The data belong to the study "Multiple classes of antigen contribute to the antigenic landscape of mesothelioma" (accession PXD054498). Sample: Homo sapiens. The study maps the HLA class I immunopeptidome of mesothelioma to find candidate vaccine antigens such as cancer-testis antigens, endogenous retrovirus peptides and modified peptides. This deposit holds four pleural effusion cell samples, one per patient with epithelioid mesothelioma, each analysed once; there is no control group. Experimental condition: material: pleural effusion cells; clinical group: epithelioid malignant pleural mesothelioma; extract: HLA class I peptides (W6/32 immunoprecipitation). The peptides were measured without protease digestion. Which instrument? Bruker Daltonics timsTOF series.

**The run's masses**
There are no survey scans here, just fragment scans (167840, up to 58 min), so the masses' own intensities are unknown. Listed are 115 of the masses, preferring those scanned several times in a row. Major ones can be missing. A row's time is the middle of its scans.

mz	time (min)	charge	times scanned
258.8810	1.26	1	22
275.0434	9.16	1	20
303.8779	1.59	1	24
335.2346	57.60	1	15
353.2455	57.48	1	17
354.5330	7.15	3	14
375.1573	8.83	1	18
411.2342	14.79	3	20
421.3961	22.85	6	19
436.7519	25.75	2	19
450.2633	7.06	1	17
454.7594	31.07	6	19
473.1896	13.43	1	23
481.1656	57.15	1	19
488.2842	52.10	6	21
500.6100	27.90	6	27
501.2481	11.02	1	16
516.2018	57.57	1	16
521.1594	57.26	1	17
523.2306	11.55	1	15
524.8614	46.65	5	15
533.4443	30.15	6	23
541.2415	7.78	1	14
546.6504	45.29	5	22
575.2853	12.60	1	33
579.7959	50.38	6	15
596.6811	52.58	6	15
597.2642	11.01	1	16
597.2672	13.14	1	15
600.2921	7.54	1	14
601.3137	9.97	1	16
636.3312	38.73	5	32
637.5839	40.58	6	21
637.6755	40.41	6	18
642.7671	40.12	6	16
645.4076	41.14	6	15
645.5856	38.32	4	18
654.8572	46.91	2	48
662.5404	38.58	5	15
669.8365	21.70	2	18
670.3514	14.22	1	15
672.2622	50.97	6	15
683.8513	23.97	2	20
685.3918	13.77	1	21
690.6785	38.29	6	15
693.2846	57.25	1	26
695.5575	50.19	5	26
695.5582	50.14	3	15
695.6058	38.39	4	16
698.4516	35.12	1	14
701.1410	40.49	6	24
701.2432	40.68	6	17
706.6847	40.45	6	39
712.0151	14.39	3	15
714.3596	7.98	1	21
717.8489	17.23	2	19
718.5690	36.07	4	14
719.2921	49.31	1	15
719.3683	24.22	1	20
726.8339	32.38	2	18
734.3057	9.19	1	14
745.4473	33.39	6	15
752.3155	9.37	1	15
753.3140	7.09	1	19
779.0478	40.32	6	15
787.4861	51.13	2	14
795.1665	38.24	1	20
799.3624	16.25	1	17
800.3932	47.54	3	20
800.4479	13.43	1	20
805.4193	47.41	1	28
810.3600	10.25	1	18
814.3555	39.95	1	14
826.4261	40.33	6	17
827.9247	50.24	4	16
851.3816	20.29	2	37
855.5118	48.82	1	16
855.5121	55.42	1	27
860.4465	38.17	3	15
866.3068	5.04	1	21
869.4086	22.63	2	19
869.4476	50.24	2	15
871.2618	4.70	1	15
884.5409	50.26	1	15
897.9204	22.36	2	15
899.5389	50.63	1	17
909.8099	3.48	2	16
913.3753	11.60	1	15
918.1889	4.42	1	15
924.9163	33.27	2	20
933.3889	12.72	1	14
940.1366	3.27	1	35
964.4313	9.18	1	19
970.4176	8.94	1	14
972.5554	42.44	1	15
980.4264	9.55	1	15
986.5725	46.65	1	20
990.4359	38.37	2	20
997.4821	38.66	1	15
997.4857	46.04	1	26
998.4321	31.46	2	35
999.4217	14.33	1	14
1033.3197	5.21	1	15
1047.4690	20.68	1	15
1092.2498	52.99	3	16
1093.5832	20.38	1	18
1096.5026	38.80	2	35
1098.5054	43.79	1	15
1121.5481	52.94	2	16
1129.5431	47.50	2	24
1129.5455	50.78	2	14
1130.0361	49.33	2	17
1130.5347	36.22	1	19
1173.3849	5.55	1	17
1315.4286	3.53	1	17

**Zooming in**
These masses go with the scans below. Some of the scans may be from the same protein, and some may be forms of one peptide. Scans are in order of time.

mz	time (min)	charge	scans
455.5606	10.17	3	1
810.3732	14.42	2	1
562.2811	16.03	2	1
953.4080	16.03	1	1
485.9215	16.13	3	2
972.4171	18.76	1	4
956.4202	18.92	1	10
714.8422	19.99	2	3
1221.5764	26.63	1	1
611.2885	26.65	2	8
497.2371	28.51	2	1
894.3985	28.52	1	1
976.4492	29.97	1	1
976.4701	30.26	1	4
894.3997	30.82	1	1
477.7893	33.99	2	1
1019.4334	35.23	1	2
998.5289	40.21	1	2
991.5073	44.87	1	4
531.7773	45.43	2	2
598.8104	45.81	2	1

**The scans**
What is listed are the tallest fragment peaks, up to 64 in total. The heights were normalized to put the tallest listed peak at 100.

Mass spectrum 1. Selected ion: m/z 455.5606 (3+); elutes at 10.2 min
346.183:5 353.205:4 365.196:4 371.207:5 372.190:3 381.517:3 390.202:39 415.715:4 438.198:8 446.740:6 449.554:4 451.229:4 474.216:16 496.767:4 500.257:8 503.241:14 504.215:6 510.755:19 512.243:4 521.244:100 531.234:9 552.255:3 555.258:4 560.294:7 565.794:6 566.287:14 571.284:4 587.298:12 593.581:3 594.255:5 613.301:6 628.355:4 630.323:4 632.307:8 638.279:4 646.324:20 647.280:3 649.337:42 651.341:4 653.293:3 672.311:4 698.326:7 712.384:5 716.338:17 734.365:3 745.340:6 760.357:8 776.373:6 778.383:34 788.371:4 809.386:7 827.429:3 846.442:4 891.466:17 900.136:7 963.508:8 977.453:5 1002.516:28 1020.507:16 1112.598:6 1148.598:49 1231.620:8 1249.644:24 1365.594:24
Labelled peaks:
390.202,y3
521.244,y4
649.337,y5
778.383,y6
891.466,y7
1020.507,y8
510.755,y8^2+
1148.598,y9
1249.644,y10
474.216,b4
587.298,b5
716.338,b6
372.190,y3-H2O
503.241,y4-H2O
504.215,y4-NH3
632.307,y5-NH3
565.794,y9-H2O^2+
566.287,y9-NH3^2+
1231.620,y10-H2O
698.326,b6-H2O
449.554,precursor-H2O^3+
Candidate: DTKELEKMTNR
Assignment confidence: 99%
Also possible: -
Protein: Structural maintenance of chromosomes protein 3 (SMC3, Q9UQE7)

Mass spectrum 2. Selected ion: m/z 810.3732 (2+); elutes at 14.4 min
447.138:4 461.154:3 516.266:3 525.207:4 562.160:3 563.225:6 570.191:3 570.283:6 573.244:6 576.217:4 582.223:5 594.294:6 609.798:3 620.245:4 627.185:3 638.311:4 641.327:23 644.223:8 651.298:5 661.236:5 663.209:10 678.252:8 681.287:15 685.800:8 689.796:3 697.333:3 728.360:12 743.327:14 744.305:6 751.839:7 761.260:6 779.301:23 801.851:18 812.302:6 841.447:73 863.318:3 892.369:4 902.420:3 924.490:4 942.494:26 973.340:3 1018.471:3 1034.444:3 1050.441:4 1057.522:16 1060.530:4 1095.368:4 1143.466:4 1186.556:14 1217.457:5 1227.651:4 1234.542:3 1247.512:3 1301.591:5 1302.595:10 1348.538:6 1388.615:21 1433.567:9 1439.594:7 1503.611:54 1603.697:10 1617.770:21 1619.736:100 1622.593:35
Labelled peaks:
563.225,y5
678.252,y6
779.301,y7
892.369,y8
1050.441,y10
1234.542,y12
570.283,b6
641.327,b7
728.360,b8
841.447,b9
942.494,b10
1057.522,b11
1186.556,b12
1301.591,b13
651.298,b13^2+
1388.615,b14
751.839,b15^2+
661.236,y6-NH3
924.490,b10-H2O
685.800,b14-H2O^2+
743.327,b15-NH3^2+
801.851,precursor-NH3^2+
1619.736,precursor
447.138,DEDS internal
461.154,TDED internal
Candidate: AARSPSASITDEDSNV
Assignment confidence: 99%
Also possible: -
Protein: Liprin-beta-1 (PPFIBP1, Q86W92)

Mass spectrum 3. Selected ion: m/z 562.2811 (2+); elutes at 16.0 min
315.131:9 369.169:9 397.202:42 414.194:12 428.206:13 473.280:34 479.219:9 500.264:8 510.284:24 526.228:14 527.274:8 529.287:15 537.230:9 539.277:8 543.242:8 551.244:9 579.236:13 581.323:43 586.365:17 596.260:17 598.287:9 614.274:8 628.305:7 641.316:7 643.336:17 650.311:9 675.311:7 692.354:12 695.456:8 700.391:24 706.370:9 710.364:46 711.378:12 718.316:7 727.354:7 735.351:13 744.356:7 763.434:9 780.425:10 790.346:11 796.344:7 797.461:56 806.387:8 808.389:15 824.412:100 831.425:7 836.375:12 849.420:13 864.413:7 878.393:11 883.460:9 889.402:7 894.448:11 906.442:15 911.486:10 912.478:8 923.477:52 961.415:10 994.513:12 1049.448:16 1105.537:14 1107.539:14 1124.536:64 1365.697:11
Labelled peaks:
397.202,y3
510.284,y4
581.323,y5
710.364,y6
824.412,y7
923.477,y8
994.513,y9
414.194,b4
543.242,b5
614.274,b6
727.354,b7
692.354,y6-H2O
806.387,y7-H2O
906.442,y8-NH3
596.260,b6-H2O
315.131,NEA internal
428.206,NEAI internal
711.378,y6 M+1
Candidate: EAVNEAIKSY
Assignment confidence: 99%
Also possible: -
Protein: Structural maintenance of chromosomes protein 2 (SMC2, O95347)

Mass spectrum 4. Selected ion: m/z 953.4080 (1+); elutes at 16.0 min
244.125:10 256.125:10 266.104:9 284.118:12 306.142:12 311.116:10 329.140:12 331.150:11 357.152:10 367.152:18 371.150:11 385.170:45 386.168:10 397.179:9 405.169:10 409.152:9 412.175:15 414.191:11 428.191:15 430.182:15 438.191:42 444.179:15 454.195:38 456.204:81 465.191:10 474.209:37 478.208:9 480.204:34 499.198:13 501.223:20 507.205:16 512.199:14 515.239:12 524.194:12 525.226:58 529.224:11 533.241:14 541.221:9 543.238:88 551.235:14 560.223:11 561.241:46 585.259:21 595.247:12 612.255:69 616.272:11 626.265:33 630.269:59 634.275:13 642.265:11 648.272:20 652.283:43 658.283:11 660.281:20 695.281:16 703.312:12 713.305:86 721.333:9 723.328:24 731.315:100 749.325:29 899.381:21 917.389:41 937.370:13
Labelled peaks:
306.142,y2
480.204,y4
551.235,y5
652.283,y6
723.328,y7
474.209,b5
561.241,b6
648.272,b7
749.325,b8
533.241,y5-H2O
634.275,y6-H2O
385.170,b4-H2O
456.204,b5-H2O
543.238,b6-H2O
630.269,b7-H2O
731.315,b8-H2O
721.333,a8
244.125,ATA internal
331.150,ATAS internal
386.168,b4-H2O M+1
Candidate: ETATASSTW
Assignment confidence: 99%
Also possible: -
Protein: Nuclear receptor-binding factor 2 (NRBF2, Q96F24)

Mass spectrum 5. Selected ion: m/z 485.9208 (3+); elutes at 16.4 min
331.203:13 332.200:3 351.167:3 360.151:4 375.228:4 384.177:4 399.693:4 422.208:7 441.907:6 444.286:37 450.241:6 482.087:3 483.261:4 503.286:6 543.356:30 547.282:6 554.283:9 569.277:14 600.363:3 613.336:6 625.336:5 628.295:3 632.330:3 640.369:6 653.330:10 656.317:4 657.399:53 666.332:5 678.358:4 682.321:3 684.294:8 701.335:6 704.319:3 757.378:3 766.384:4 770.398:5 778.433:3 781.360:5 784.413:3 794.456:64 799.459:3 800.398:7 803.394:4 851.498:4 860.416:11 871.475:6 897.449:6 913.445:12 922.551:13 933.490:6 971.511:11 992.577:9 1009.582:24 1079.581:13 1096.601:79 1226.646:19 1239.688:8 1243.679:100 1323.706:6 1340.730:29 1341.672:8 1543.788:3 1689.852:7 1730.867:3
Labelled peaks:
331.203,y3
444.286,y4
543.356,y5
657.399,y6
794.456,y7
922.551,y8
1009.582,y9
1096.601,y10
1243.679,y11
1340.730,y12
360.151,b3
640.369,y6-NH3
1079.581,y10-NH3
1226.646,y11-NH3
613.336,y11-H2O^2+
1323.706,y12-NH3
781.360,b7-H2O
554.283,b10-H2O^2+
547.282,PFSSK internal
Candidate: DPFSSKHNVIVGR
Assignment confidence: 99%
Also possible: -
Protein: Structural maintenance of chromosomes protein 3 (SMC3, Q9UQE7)

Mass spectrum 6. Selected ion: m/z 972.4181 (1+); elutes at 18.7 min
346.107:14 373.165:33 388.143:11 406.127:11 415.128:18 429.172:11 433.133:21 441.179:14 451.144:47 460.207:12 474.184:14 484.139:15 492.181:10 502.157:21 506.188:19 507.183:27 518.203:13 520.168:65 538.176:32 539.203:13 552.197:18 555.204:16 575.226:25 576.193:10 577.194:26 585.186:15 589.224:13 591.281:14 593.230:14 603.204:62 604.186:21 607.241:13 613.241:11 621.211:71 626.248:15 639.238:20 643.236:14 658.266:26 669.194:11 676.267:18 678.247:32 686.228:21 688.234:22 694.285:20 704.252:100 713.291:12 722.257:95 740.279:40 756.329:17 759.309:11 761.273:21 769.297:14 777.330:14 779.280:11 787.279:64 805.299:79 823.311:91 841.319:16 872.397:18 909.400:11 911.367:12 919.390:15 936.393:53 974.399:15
Labelled peaks:
756.329,y7
451.144,b4
538.176,b5
639.238,b6
740.279,b7
841.319,b8
591.281,y6-H2O
433.133,b4-H2O
474.184,b5-CH4SO
520.168,b5-H2O
575.226,b6-CH4SO
621.211,b6-H2O
676.267,b7-CH4SO
722.257,b7-H2O
777.330,b8-CH4SO
823.311,b8-H2O
Candidate: DTM(ox)SSTTTL
Assignment confidence: 99%
Also possible: -
Protein: Charged multivesicular body protein 1b (CHMP1B, Q7LBR1)

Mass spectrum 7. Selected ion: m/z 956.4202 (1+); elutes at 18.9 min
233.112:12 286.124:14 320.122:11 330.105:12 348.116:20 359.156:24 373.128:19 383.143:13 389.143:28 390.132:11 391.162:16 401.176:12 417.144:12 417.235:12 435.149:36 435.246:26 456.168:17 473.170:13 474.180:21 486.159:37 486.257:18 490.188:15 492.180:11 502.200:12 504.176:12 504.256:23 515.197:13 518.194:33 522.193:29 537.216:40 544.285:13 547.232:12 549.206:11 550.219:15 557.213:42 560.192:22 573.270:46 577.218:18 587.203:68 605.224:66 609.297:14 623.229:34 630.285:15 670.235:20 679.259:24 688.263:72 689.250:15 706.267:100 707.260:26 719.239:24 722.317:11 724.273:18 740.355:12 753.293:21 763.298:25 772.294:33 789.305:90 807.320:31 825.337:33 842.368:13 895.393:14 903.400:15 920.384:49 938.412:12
Against scan 6, this peptide measures about 16.00 Da lighter. Moved by the same mass: that scan's b4 to 435.149, b6 to 623.229, b7 to 724.273, b8 to 825.337.
Labelled peaks:
435.246,y4
609.297,y6
740.355,y7
348.116,b3
435.149,b4
522.193,b5
623.229,b6
724.273,b7
825.337,b8
417.235,y4-H2O
504.256,y5-H2O
722.317,y7-H2O
417.144,b4-H2O
504.176,b5-H2O
605.224,b6-H2O
706.267,b7-H2O
807.320,b8-H2O
320.122,a3
938.412,precursor-H2O
707.260,b7-H2O M+1
Candidate: DTMSSTTTL
Assignment confidence: 99%
Also possible: -
Protein: Charged multivesicular body protein 1b (CHMP1B, Q7LBR1)

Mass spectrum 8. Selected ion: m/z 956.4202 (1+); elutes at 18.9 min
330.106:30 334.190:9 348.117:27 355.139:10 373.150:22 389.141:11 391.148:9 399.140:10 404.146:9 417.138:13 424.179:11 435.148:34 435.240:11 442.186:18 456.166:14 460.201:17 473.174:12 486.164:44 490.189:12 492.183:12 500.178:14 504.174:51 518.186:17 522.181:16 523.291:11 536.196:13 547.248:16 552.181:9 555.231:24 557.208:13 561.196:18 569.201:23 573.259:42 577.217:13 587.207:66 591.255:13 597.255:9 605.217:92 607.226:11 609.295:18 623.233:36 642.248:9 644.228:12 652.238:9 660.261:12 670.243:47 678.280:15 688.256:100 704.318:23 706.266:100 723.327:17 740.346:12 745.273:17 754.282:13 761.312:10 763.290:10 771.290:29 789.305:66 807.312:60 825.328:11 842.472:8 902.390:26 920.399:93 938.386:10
The same precursor as scan 7 and at about the same time. The peaks in common include that scan's b3, b4, b5, b6, b8, y4, y6 and y7.
Labelled peaks:
334.190,y3
435.240,y4
609.295,y6
740.346,y7
348.117,b3
435.148,b4
522.181,b5
623.233,b6
825.328,b8
417.138,b4-H2O
504.174,b5-H2O
605.217,b6-H2O
706.266,b7-H2O
807.312,b8-H2O
938.386,precursor-H2O
Candidate: DTMSSTTTL
Assignment confidence: 99%
Also possible: -
Protein: Charged multivesicular body protein 1b (CHMP1B, Q7LBR1)

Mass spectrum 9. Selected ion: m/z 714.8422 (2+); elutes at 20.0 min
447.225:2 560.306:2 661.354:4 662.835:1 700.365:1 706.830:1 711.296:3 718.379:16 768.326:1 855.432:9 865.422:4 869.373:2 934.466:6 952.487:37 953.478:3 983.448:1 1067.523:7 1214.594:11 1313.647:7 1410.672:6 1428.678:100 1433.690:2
Labelled peaks:
447.225,y5
560.306,y6
661.354,y7
718.379,y8
855.432,y9
952.487,y10
1067.523,y11
1214.594,y12
1313.647,y13
711.296,b6
768.326,b7
869.373,b8
700.365,y8-H2O
934.466,y10-H2O
1428.678,precursor
953.478,y10 M+1
Candidate: DVFDPHGTLSGGAR
Assignment confidence: 99%
Also possible: -
Protein: Structural maintenance of chromosomes protein 2 (SMC2, O95347)

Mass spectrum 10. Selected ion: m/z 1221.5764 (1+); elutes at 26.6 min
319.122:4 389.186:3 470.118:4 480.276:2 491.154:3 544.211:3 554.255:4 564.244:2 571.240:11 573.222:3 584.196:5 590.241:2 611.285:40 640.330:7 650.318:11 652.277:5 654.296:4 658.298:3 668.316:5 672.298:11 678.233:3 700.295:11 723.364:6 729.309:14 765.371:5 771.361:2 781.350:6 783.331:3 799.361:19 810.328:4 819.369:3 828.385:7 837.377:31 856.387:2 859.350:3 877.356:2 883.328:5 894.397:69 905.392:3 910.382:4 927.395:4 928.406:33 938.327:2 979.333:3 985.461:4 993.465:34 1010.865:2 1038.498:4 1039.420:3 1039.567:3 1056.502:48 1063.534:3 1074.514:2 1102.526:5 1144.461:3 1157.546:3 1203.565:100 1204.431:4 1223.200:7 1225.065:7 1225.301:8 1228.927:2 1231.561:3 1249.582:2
Labelled peaks:
554.255,y4
837.377,y7
894.397,y8
993.465,y9
611.285,b6
668.316,b7
799.361,b8
928.406,b9
1056.502,b10
819.369,y7-H2O
877.356,y8-NH3
1074.514,y10-H2O
650.318,b7-H2O
781.350,b8-H2O
910.382,b9-H2O
1038.498,b10-H2O
640.330,a7
771.361,a8
1203.565,precursor-H2O
389.186,MEK internal
544.211,PEGME internal
672.298,PEGMEK internal
Candidate: EVVGPEGMEKF
Assignment confidence: 99%
Also possible: -
Protein: DCN1-like protein 5 (DCUN1D5, Q9BTE7)

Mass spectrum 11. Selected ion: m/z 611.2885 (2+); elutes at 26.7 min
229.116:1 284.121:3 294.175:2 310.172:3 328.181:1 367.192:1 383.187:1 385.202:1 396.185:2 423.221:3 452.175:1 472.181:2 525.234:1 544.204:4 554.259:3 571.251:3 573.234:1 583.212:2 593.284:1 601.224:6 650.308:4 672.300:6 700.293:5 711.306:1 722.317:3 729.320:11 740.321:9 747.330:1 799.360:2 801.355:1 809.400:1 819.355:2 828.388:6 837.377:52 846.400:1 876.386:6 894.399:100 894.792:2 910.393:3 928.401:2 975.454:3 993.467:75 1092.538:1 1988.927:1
Same neutral mass as scan 10, at another charge and at about the same time. The peaks in common include that scan's b8, b9, y4, y7, y8 and y9.
Labelled peaks:
294.175,y2
423.221,y3
554.259,y4
740.321,y6
837.377,y7
894.399,y8
993.467,y9
1092.538,y10
229.116,b2
328.181,b3
385.202,b4
799.360,b8
928.401,b9
722.317,y6-H2O
819.355,y7-H2O
876.386,y8-H2O
975.454,y9-H2O
310.172,b3-H2O
367.192,b4-H2O
593.284,b6-H2O
650.308,b7-H2O
910.393,b9-H2O
284.121,GPE internal
383.187,VGPE internal
544.204,PEGME internal
672.300,PEGMEK internal
Candidate: EVVGPEGMEKF
Assignment confidence: 99%
Also possible: -
Protein: DCN1-like protein 5 (DCUN1D5, Q9BTE7)

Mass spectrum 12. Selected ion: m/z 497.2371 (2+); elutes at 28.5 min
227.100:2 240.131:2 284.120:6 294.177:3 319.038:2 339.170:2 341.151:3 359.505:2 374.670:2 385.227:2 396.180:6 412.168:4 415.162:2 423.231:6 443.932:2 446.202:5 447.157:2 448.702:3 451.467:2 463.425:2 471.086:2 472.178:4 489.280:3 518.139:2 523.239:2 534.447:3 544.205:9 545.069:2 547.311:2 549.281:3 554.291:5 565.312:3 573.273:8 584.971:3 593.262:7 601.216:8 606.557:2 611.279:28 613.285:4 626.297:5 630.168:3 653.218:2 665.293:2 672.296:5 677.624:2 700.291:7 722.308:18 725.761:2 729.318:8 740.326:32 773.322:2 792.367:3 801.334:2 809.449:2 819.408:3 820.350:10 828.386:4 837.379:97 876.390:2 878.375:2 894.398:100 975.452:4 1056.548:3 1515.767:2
Compared with scan 11, this peptide measures about 228.10 Da lighter. The peaks in common include scan 11's y2, y3, y6, y7 and y8. Moved by the same mass: scan 11's b9 to 700.291 (b7 here).
Labelled peaks:
294.177,y2
423.231,y3
611.279,y5
740.326,y6
837.379,y7
894.398,y8
700.291,b7
828.386,b8
593.262,y5-H2O
722.308,y6-H2O
820.350,y7-NH3
876.390,y8-H2O
672.296,a7
227.100,PE internal
284.120,GPE internal
415.162,PEGM internal
446.202,GMEK internal
447.157,EGME internal
544.205,PEGME internal
Candidate: VGPEGMEKF
Assignment confidence: 99%
Also possible: -
Protein: DCN1-like protein 5 (DCUN1D5, Q9BTE7) (or a close relative)

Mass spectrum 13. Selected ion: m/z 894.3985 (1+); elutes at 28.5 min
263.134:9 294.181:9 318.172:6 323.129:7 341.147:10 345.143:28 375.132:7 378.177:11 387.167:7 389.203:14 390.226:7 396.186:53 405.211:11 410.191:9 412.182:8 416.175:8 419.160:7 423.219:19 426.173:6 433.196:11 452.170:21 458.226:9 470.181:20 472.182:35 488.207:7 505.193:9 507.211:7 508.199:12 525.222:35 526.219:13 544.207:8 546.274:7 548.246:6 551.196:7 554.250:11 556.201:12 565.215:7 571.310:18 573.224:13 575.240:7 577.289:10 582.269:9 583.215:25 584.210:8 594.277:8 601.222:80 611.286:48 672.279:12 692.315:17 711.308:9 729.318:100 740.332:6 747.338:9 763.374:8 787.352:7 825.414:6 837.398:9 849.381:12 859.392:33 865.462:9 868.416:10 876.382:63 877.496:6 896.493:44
Compared with scan 12, the neutral mass is about 99.07 Da lighter. Shared peaks include that scan's y2, y5, y6 and y7. Shifted by that mass: scan 12's b7 to 601.222 (b6 here), b8 to 729.318 (b7 here).
Labelled peaks:
294.181,y2
423.219,y3
554.250,y4
611.286,y5
740.332,y6
837.398,y7
341.147,b4
472.182,b5
601.222,b6
729.318,b7
405.211,y3-H2O
594.277,y5-NH3
323.129,b4-H2O
583.215,b6-H2O
711.308,b7-H2O
573.224,a6
876.382,precursor-H2O
544.207,PEGME internal
584.210,b6-H2O M+1
Candidate: GPEGMEKF
Assignment confidence: 99%
Also possible: -
Protein: DCN1-like protein 5 (DCUN1D5, Q9BTE7) (or a close relative)

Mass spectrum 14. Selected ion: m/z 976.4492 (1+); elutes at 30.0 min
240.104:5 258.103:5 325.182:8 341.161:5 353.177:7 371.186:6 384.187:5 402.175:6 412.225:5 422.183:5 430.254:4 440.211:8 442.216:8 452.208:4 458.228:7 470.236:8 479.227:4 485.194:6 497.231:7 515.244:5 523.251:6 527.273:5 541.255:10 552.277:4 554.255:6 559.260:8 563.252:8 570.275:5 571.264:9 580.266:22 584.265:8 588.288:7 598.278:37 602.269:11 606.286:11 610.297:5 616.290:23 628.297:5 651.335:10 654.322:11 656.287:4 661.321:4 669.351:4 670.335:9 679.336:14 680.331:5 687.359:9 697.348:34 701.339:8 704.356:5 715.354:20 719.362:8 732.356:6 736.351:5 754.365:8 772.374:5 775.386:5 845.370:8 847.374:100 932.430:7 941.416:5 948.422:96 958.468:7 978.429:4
Labelled peaks:
606.286,y6
719.362,y7
258.103,b2
371.186,b3
458.228,b4
515.244,b5
616.290,b6
715.354,b7
772.374,b8
588.288,y6-H2O
701.339,y7-H2O
440.211,b4-H2O
497.231,b5-H2O
598.278,b6-H2O
697.348,b7-H2O
754.365,b8-H2O
687.359,a7
958.468,precursor-H2O
Candidate: EQISGTVGW
Assignment confidence: 90%
Also possible: -
Protein: Multiple epidermal growth factor-like domains protein 8 (MEGF8, Q7Z7M0)

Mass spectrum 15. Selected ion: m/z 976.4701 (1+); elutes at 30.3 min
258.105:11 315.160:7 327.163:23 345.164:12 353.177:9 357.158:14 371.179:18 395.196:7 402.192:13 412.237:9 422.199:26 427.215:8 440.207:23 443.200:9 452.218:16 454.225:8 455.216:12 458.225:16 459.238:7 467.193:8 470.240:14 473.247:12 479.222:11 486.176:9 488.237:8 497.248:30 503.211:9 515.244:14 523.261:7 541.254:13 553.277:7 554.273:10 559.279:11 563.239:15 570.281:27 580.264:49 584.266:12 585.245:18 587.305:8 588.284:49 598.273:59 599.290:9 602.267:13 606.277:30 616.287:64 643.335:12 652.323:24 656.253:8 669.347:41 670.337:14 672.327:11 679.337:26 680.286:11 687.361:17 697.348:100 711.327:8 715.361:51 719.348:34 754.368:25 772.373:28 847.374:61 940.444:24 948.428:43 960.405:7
Same precursor as scan 14 and at about the same time. Recurring here: that scan's b3, b4, b5, b6, b7, b8, y6 and y7.
Labelled peaks:
606.277,y6
719.348,y7
258.105,b2
371.179,b3
458.225,b4
515.244,b5
616.287,b6
715.361,b7
772.373,b8
588.284,y6-H2O
440.207,b4-H2O
497.248,b5-H2O
598.273,b6-H2O
599.290,b6-NH3
697.348,b7-H2O
754.368,b8-H2O
687.361,a7
315.160,GTVG internal
Candidate: EQISGTVGW
Assignment confidence: 99%
Also possible: -
Protein: Multiple epidermal growth factor-like domains protein 8 (MEGF8, Q7Z7M0)

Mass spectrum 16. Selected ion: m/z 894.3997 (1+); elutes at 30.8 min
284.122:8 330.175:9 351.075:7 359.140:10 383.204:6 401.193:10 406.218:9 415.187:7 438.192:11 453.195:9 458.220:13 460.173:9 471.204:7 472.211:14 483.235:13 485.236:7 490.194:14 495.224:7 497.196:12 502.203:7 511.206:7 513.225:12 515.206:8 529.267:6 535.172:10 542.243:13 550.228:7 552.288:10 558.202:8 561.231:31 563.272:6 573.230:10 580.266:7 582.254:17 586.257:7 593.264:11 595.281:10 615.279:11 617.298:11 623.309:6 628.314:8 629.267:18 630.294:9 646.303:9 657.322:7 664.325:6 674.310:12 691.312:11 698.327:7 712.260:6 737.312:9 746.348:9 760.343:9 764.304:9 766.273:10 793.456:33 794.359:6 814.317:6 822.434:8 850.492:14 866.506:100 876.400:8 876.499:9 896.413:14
Labelled peaks:
593.264,y6
664.325,y7
359.140,b4
490.194,b5
561.231,b6
674.310,b7
876.400,precursor-H2O
Candidate: TEAGMAIAM
Assignment confidence: 90%
Also possible: -
Protein: Inosine-5'-monophosphate dehydrogenase 2 (IMPDH2, P12268)

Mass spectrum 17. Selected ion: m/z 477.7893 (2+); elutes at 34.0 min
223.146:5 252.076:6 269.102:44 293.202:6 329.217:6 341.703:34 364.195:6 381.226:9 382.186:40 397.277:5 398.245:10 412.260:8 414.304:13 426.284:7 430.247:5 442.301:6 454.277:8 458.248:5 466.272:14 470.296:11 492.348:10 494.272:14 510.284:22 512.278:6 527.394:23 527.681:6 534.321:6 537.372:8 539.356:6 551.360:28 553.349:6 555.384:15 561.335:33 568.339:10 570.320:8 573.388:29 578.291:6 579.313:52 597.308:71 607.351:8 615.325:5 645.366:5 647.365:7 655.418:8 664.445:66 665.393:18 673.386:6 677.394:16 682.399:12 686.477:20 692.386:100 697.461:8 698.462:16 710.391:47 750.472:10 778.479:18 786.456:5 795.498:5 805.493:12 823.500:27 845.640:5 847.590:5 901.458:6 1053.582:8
Labelled peaks:
573.388,y5
686.477,y6
412.260,y7^2+
269.102,b2
382.186,b3
510.284,b4
597.308,b5
710.391,b6
823.500,b7
555.384,y5-H2O
579.313,b5-H2O
692.386,b6-H2O
682.399,a6
329.217,IKS internal
442.301,IKSI internal
466.272,HIKS internal
Candidate: MHIKSIIL
Assignment confidence: 99%
Also possible: -
Protein: Structural maintenance of chromosomes protein 2 (SMC2, O95347)

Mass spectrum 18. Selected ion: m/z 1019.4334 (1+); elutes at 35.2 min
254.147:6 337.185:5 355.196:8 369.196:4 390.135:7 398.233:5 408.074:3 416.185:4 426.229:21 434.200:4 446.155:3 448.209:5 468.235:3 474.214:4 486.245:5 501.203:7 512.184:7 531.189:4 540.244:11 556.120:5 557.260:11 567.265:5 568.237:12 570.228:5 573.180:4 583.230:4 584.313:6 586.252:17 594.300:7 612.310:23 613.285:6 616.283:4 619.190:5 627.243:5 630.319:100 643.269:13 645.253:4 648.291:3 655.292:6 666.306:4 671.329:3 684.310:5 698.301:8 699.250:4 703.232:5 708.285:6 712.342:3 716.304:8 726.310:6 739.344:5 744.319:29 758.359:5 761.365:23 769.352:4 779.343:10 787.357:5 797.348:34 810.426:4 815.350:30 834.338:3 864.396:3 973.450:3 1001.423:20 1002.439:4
Labelled peaks:
434.200,y4
630.319,y6
761.365,y7
390.135,b3
586.252,b5
643.269,b6
744.319,b7
815.350,b8
416.185,y4-H2O
612.310,y6-H2O
568.237,b5-H2O
726.310,b7-H2O
797.348,b8-H2O
787.357,a8
1001.423,precursor-H2O
254.147,PVG internal
355.196,PVGT internal
426.229,PVGTA internal
1002.439,precursor-H2O M+1
Candidate: EEMPVGTAW
Assignment confidence: 90%
Also possible: -
Protein: Tectonin beta-propeller repeat-containing protein 2 (TECPR2, O15040)

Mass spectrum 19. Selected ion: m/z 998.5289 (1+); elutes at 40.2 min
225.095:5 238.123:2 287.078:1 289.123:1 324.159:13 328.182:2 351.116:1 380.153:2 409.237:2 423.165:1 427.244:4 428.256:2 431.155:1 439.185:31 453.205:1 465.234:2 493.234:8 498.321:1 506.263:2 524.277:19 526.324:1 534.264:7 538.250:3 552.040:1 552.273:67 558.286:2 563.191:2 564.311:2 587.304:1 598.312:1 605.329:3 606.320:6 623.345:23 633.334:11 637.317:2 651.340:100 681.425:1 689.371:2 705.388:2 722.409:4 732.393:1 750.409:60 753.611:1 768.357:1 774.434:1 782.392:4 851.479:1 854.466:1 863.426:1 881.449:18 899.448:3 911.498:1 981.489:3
Labelled peaks:
774.434,y7
911.498,y8
225.095,b2
324.159,b3
439.185,b4
552.273,b5
651.340,b6
750.409,b7
881.449,b8
534.264,b5-H2O
633.334,b6-H2O
732.393,b7-H2O
863.426,b8-H2O
524.277,a5
623.345,a6
722.409,a7
981.489,precursor-NH3
328.182,VDL internal
465.234,HVDL internal
Candidate: SHVDLVVMV
Assignment confidence: 99%
Also possible: -
Protein: Serine--tRNA ligase, cytoplasmic (SARS1, P49591)

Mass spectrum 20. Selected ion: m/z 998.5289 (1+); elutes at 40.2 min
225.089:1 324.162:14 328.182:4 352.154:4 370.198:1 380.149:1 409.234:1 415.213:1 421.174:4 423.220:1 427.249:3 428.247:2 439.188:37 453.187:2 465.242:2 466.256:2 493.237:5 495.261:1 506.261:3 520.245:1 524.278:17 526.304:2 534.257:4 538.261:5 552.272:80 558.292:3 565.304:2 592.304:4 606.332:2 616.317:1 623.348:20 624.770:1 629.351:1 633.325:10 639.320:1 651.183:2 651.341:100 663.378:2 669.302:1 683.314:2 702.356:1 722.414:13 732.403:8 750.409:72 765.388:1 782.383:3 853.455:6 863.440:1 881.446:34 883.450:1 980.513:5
The same precursor as scan 19 and at about the same time. Recurring here: that scan's b3, b4, b5, b6, b7 and b8.
Labelled peaks:
324.162,b3
439.188,b4
552.272,b5
651.341,b6
750.409,b7
881.446,b8
421.174,b4-H2O
534.257,b5-H2O
633.325,b6-H2O
732.403,b7-H2O
863.440,b8-H2O
524.278,a5
623.348,a6
722.414,a7
853.455,a8
980.513,precursor-H2O
328.182,VDL internal
352.154,HVD internal
427.249,VDLV internal
465.242,HVDL internal
428.247,VDLV internal M+1
Candidate: SHVDLVVMV
Assignment confidence: 99%
Also possible: -
Protein: Serine--tRNA ligase, cytoplasmic (SARS1, P49591)

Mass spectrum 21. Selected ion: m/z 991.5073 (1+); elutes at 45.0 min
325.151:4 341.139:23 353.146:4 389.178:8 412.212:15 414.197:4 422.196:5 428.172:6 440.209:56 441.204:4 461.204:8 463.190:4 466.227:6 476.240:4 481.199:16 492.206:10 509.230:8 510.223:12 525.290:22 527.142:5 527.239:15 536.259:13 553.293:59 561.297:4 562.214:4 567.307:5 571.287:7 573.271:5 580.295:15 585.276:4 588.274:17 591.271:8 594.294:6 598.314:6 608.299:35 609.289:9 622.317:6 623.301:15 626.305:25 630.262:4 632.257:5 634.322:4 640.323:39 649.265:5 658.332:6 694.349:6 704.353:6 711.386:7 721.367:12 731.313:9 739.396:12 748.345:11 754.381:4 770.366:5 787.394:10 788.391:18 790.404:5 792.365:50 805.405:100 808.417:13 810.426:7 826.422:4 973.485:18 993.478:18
Labelled peaks:
805.405,y7
527.239,b5
626.305,b6
739.396,b7
826.422,b8
561.297,y5-H2O
787.394,y7-H2O
788.391,y7-NH3
509.230,b5-H2O
510.223,b5-NH3
608.299,b6-H2O
609.289,b6-NH3
721.367,b7-H2O
808.417,b8-H2O
598.314,a6
711.386,a7
973.485,precursor-H2O
341.139,PEN internal
440.209,VPEN internal
553.293,PENVL internal
640.323,PENVLS internal
Candidate: SVPENVLSF
Assignment confidence: 98%
Also possible: -
Protein: Serine--tRNA ligase, cytoplasmic (SARS1, P49591)

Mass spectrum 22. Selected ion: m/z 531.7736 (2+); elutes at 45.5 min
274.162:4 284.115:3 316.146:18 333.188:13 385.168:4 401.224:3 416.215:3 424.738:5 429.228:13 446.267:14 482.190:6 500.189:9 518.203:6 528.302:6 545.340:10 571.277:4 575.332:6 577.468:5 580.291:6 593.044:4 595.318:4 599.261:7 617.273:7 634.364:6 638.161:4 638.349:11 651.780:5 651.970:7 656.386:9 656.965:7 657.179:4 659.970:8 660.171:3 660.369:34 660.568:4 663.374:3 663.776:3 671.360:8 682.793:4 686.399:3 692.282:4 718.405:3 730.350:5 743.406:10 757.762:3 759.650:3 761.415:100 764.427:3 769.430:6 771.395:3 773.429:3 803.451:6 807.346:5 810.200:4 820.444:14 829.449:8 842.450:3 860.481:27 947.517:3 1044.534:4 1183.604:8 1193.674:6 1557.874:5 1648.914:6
Labelled peaks:
333.188,y2
446.267,y3
545.340,y4
660.369,y5
761.415,y6
860.481,y7
947.517,y8
518.203,b5
617.273,b6
730.350,b7
528.302,y4-NH3
743.406,y6-H2O
842.450,y7-H2O
284.115,b3-H2O
385.168,b4-H2O
500.189,b5-H2O
599.261,b6-H2O
316.146,VTD internal
429.228,TDVL internal
Candidate: DSVTDVLKW
Assignment confidence: 99%
Also possible: -
Protein: Pecanex-like protein 2 (PCNX2, A6NKB5)

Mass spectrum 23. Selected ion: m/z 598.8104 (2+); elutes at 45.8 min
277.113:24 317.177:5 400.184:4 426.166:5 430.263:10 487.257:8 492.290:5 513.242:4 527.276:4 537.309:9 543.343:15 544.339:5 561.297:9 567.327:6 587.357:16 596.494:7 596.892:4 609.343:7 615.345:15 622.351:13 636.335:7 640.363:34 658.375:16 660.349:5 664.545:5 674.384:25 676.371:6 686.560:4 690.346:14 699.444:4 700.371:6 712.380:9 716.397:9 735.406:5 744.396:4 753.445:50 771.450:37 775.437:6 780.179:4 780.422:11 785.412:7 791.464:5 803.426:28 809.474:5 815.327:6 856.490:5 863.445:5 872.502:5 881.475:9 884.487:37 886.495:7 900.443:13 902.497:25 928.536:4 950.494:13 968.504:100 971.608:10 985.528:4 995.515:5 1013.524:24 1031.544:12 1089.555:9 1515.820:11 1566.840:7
Labelled peaks:
426.166,y3
780.422,y6
881.475,y7
968.504,y8
658.375,b6
771.450,b7
902.497,b8
1031.544,b9
277.113,y2-H2O
950.494,y8-H2O
527.276,b5-H2O
640.363,b6-H2O
753.445,b7-H2O
884.487,b8-H2O
1013.524,b9-H2O
317.177,STK internal
430.263,STKI internal
487.257,ILME internal
Candidate: EVSTKILMEF
Assignment confidence: 99%
Also possible: -
Protein: Structural maintenance of chromosomes protein 3 (SMC3, Q9UQE7)

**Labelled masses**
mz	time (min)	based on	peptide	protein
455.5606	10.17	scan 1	DTKELEKMTNR	SMC3
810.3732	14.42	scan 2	AARSPSASITDEDSNV	PPFIBP1
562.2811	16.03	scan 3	EAVNEAIKSY	SMC2
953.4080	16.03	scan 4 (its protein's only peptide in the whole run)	ETATASSTW	NRBF2 (rests on one peptide)
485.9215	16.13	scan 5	DPFSSKHNVIVGR	SMC3
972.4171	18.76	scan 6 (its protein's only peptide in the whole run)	DTM(ox)SSTTTL	CHMP1B (rests on one peptide)
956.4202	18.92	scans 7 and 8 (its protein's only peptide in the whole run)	DTMSSTTTL	CHMP1B (rests on one peptide)
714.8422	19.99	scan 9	DVFDPHGTLSGGAR	SMC2
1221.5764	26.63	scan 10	EVVGPEGMEKF	DCUN1D5
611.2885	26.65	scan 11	EVVGPEGMEKF	DCUN1D5
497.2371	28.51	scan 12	VGPEGMEKF	DCUN1D5 (or a close relative)
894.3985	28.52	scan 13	GPEGMEKF	DCUN1D5 (or a close relative)
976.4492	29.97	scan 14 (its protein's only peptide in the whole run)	EQISGTVGW	MEGF8 (rests on one peptide)
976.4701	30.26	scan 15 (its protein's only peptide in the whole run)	EQISGTVGW	MEGF8 (rests on one peptide)
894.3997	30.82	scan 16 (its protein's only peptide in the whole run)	TEAGMAIAM	IMPDH2 (rests on one peptide)
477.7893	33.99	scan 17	MHIKSIIL	SMC2
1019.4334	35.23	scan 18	EEMPVGTAW	TECPR2
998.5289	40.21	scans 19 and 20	SHVDLVVMV	SARS1
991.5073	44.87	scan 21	SVPENVLSF	SARS1
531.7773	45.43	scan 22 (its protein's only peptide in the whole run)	DSVTDVLKW	PCNX2 (rests on one peptide)
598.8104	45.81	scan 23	EVSTKILMEF	SMC3

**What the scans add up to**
- Scans 1, 5 and 23: 3 peptides of Structural maintenance of chromosomes protein 3 (SMC3, Q9UQE7). These scans cover residues 21-33, 567-576 and 918-928 of its 1217 residues.
- Scans 3, 9 and 17: 3 peptides of Structural maintenance of chromosomes protein 2 (SMC2, O95347). These scans cover residues 1-8, 655-668 and 841-850 of its 1197 residues.
- Scans 10, 11, 12 and 13: 3 peptides of DCN1-like protein 5 (DCUN1D5, Q9BTE7). These scans cover residues 63-73 of its 237 residues. 2 of the peptides could also come from a close relative.
- Scans 19, 20 and 21: 2 peptides of Serine--tRNA ligase, cytoplasmic (SARS1, P49591). These scans cover residues 79-87 and 169-177 of its 514 residues.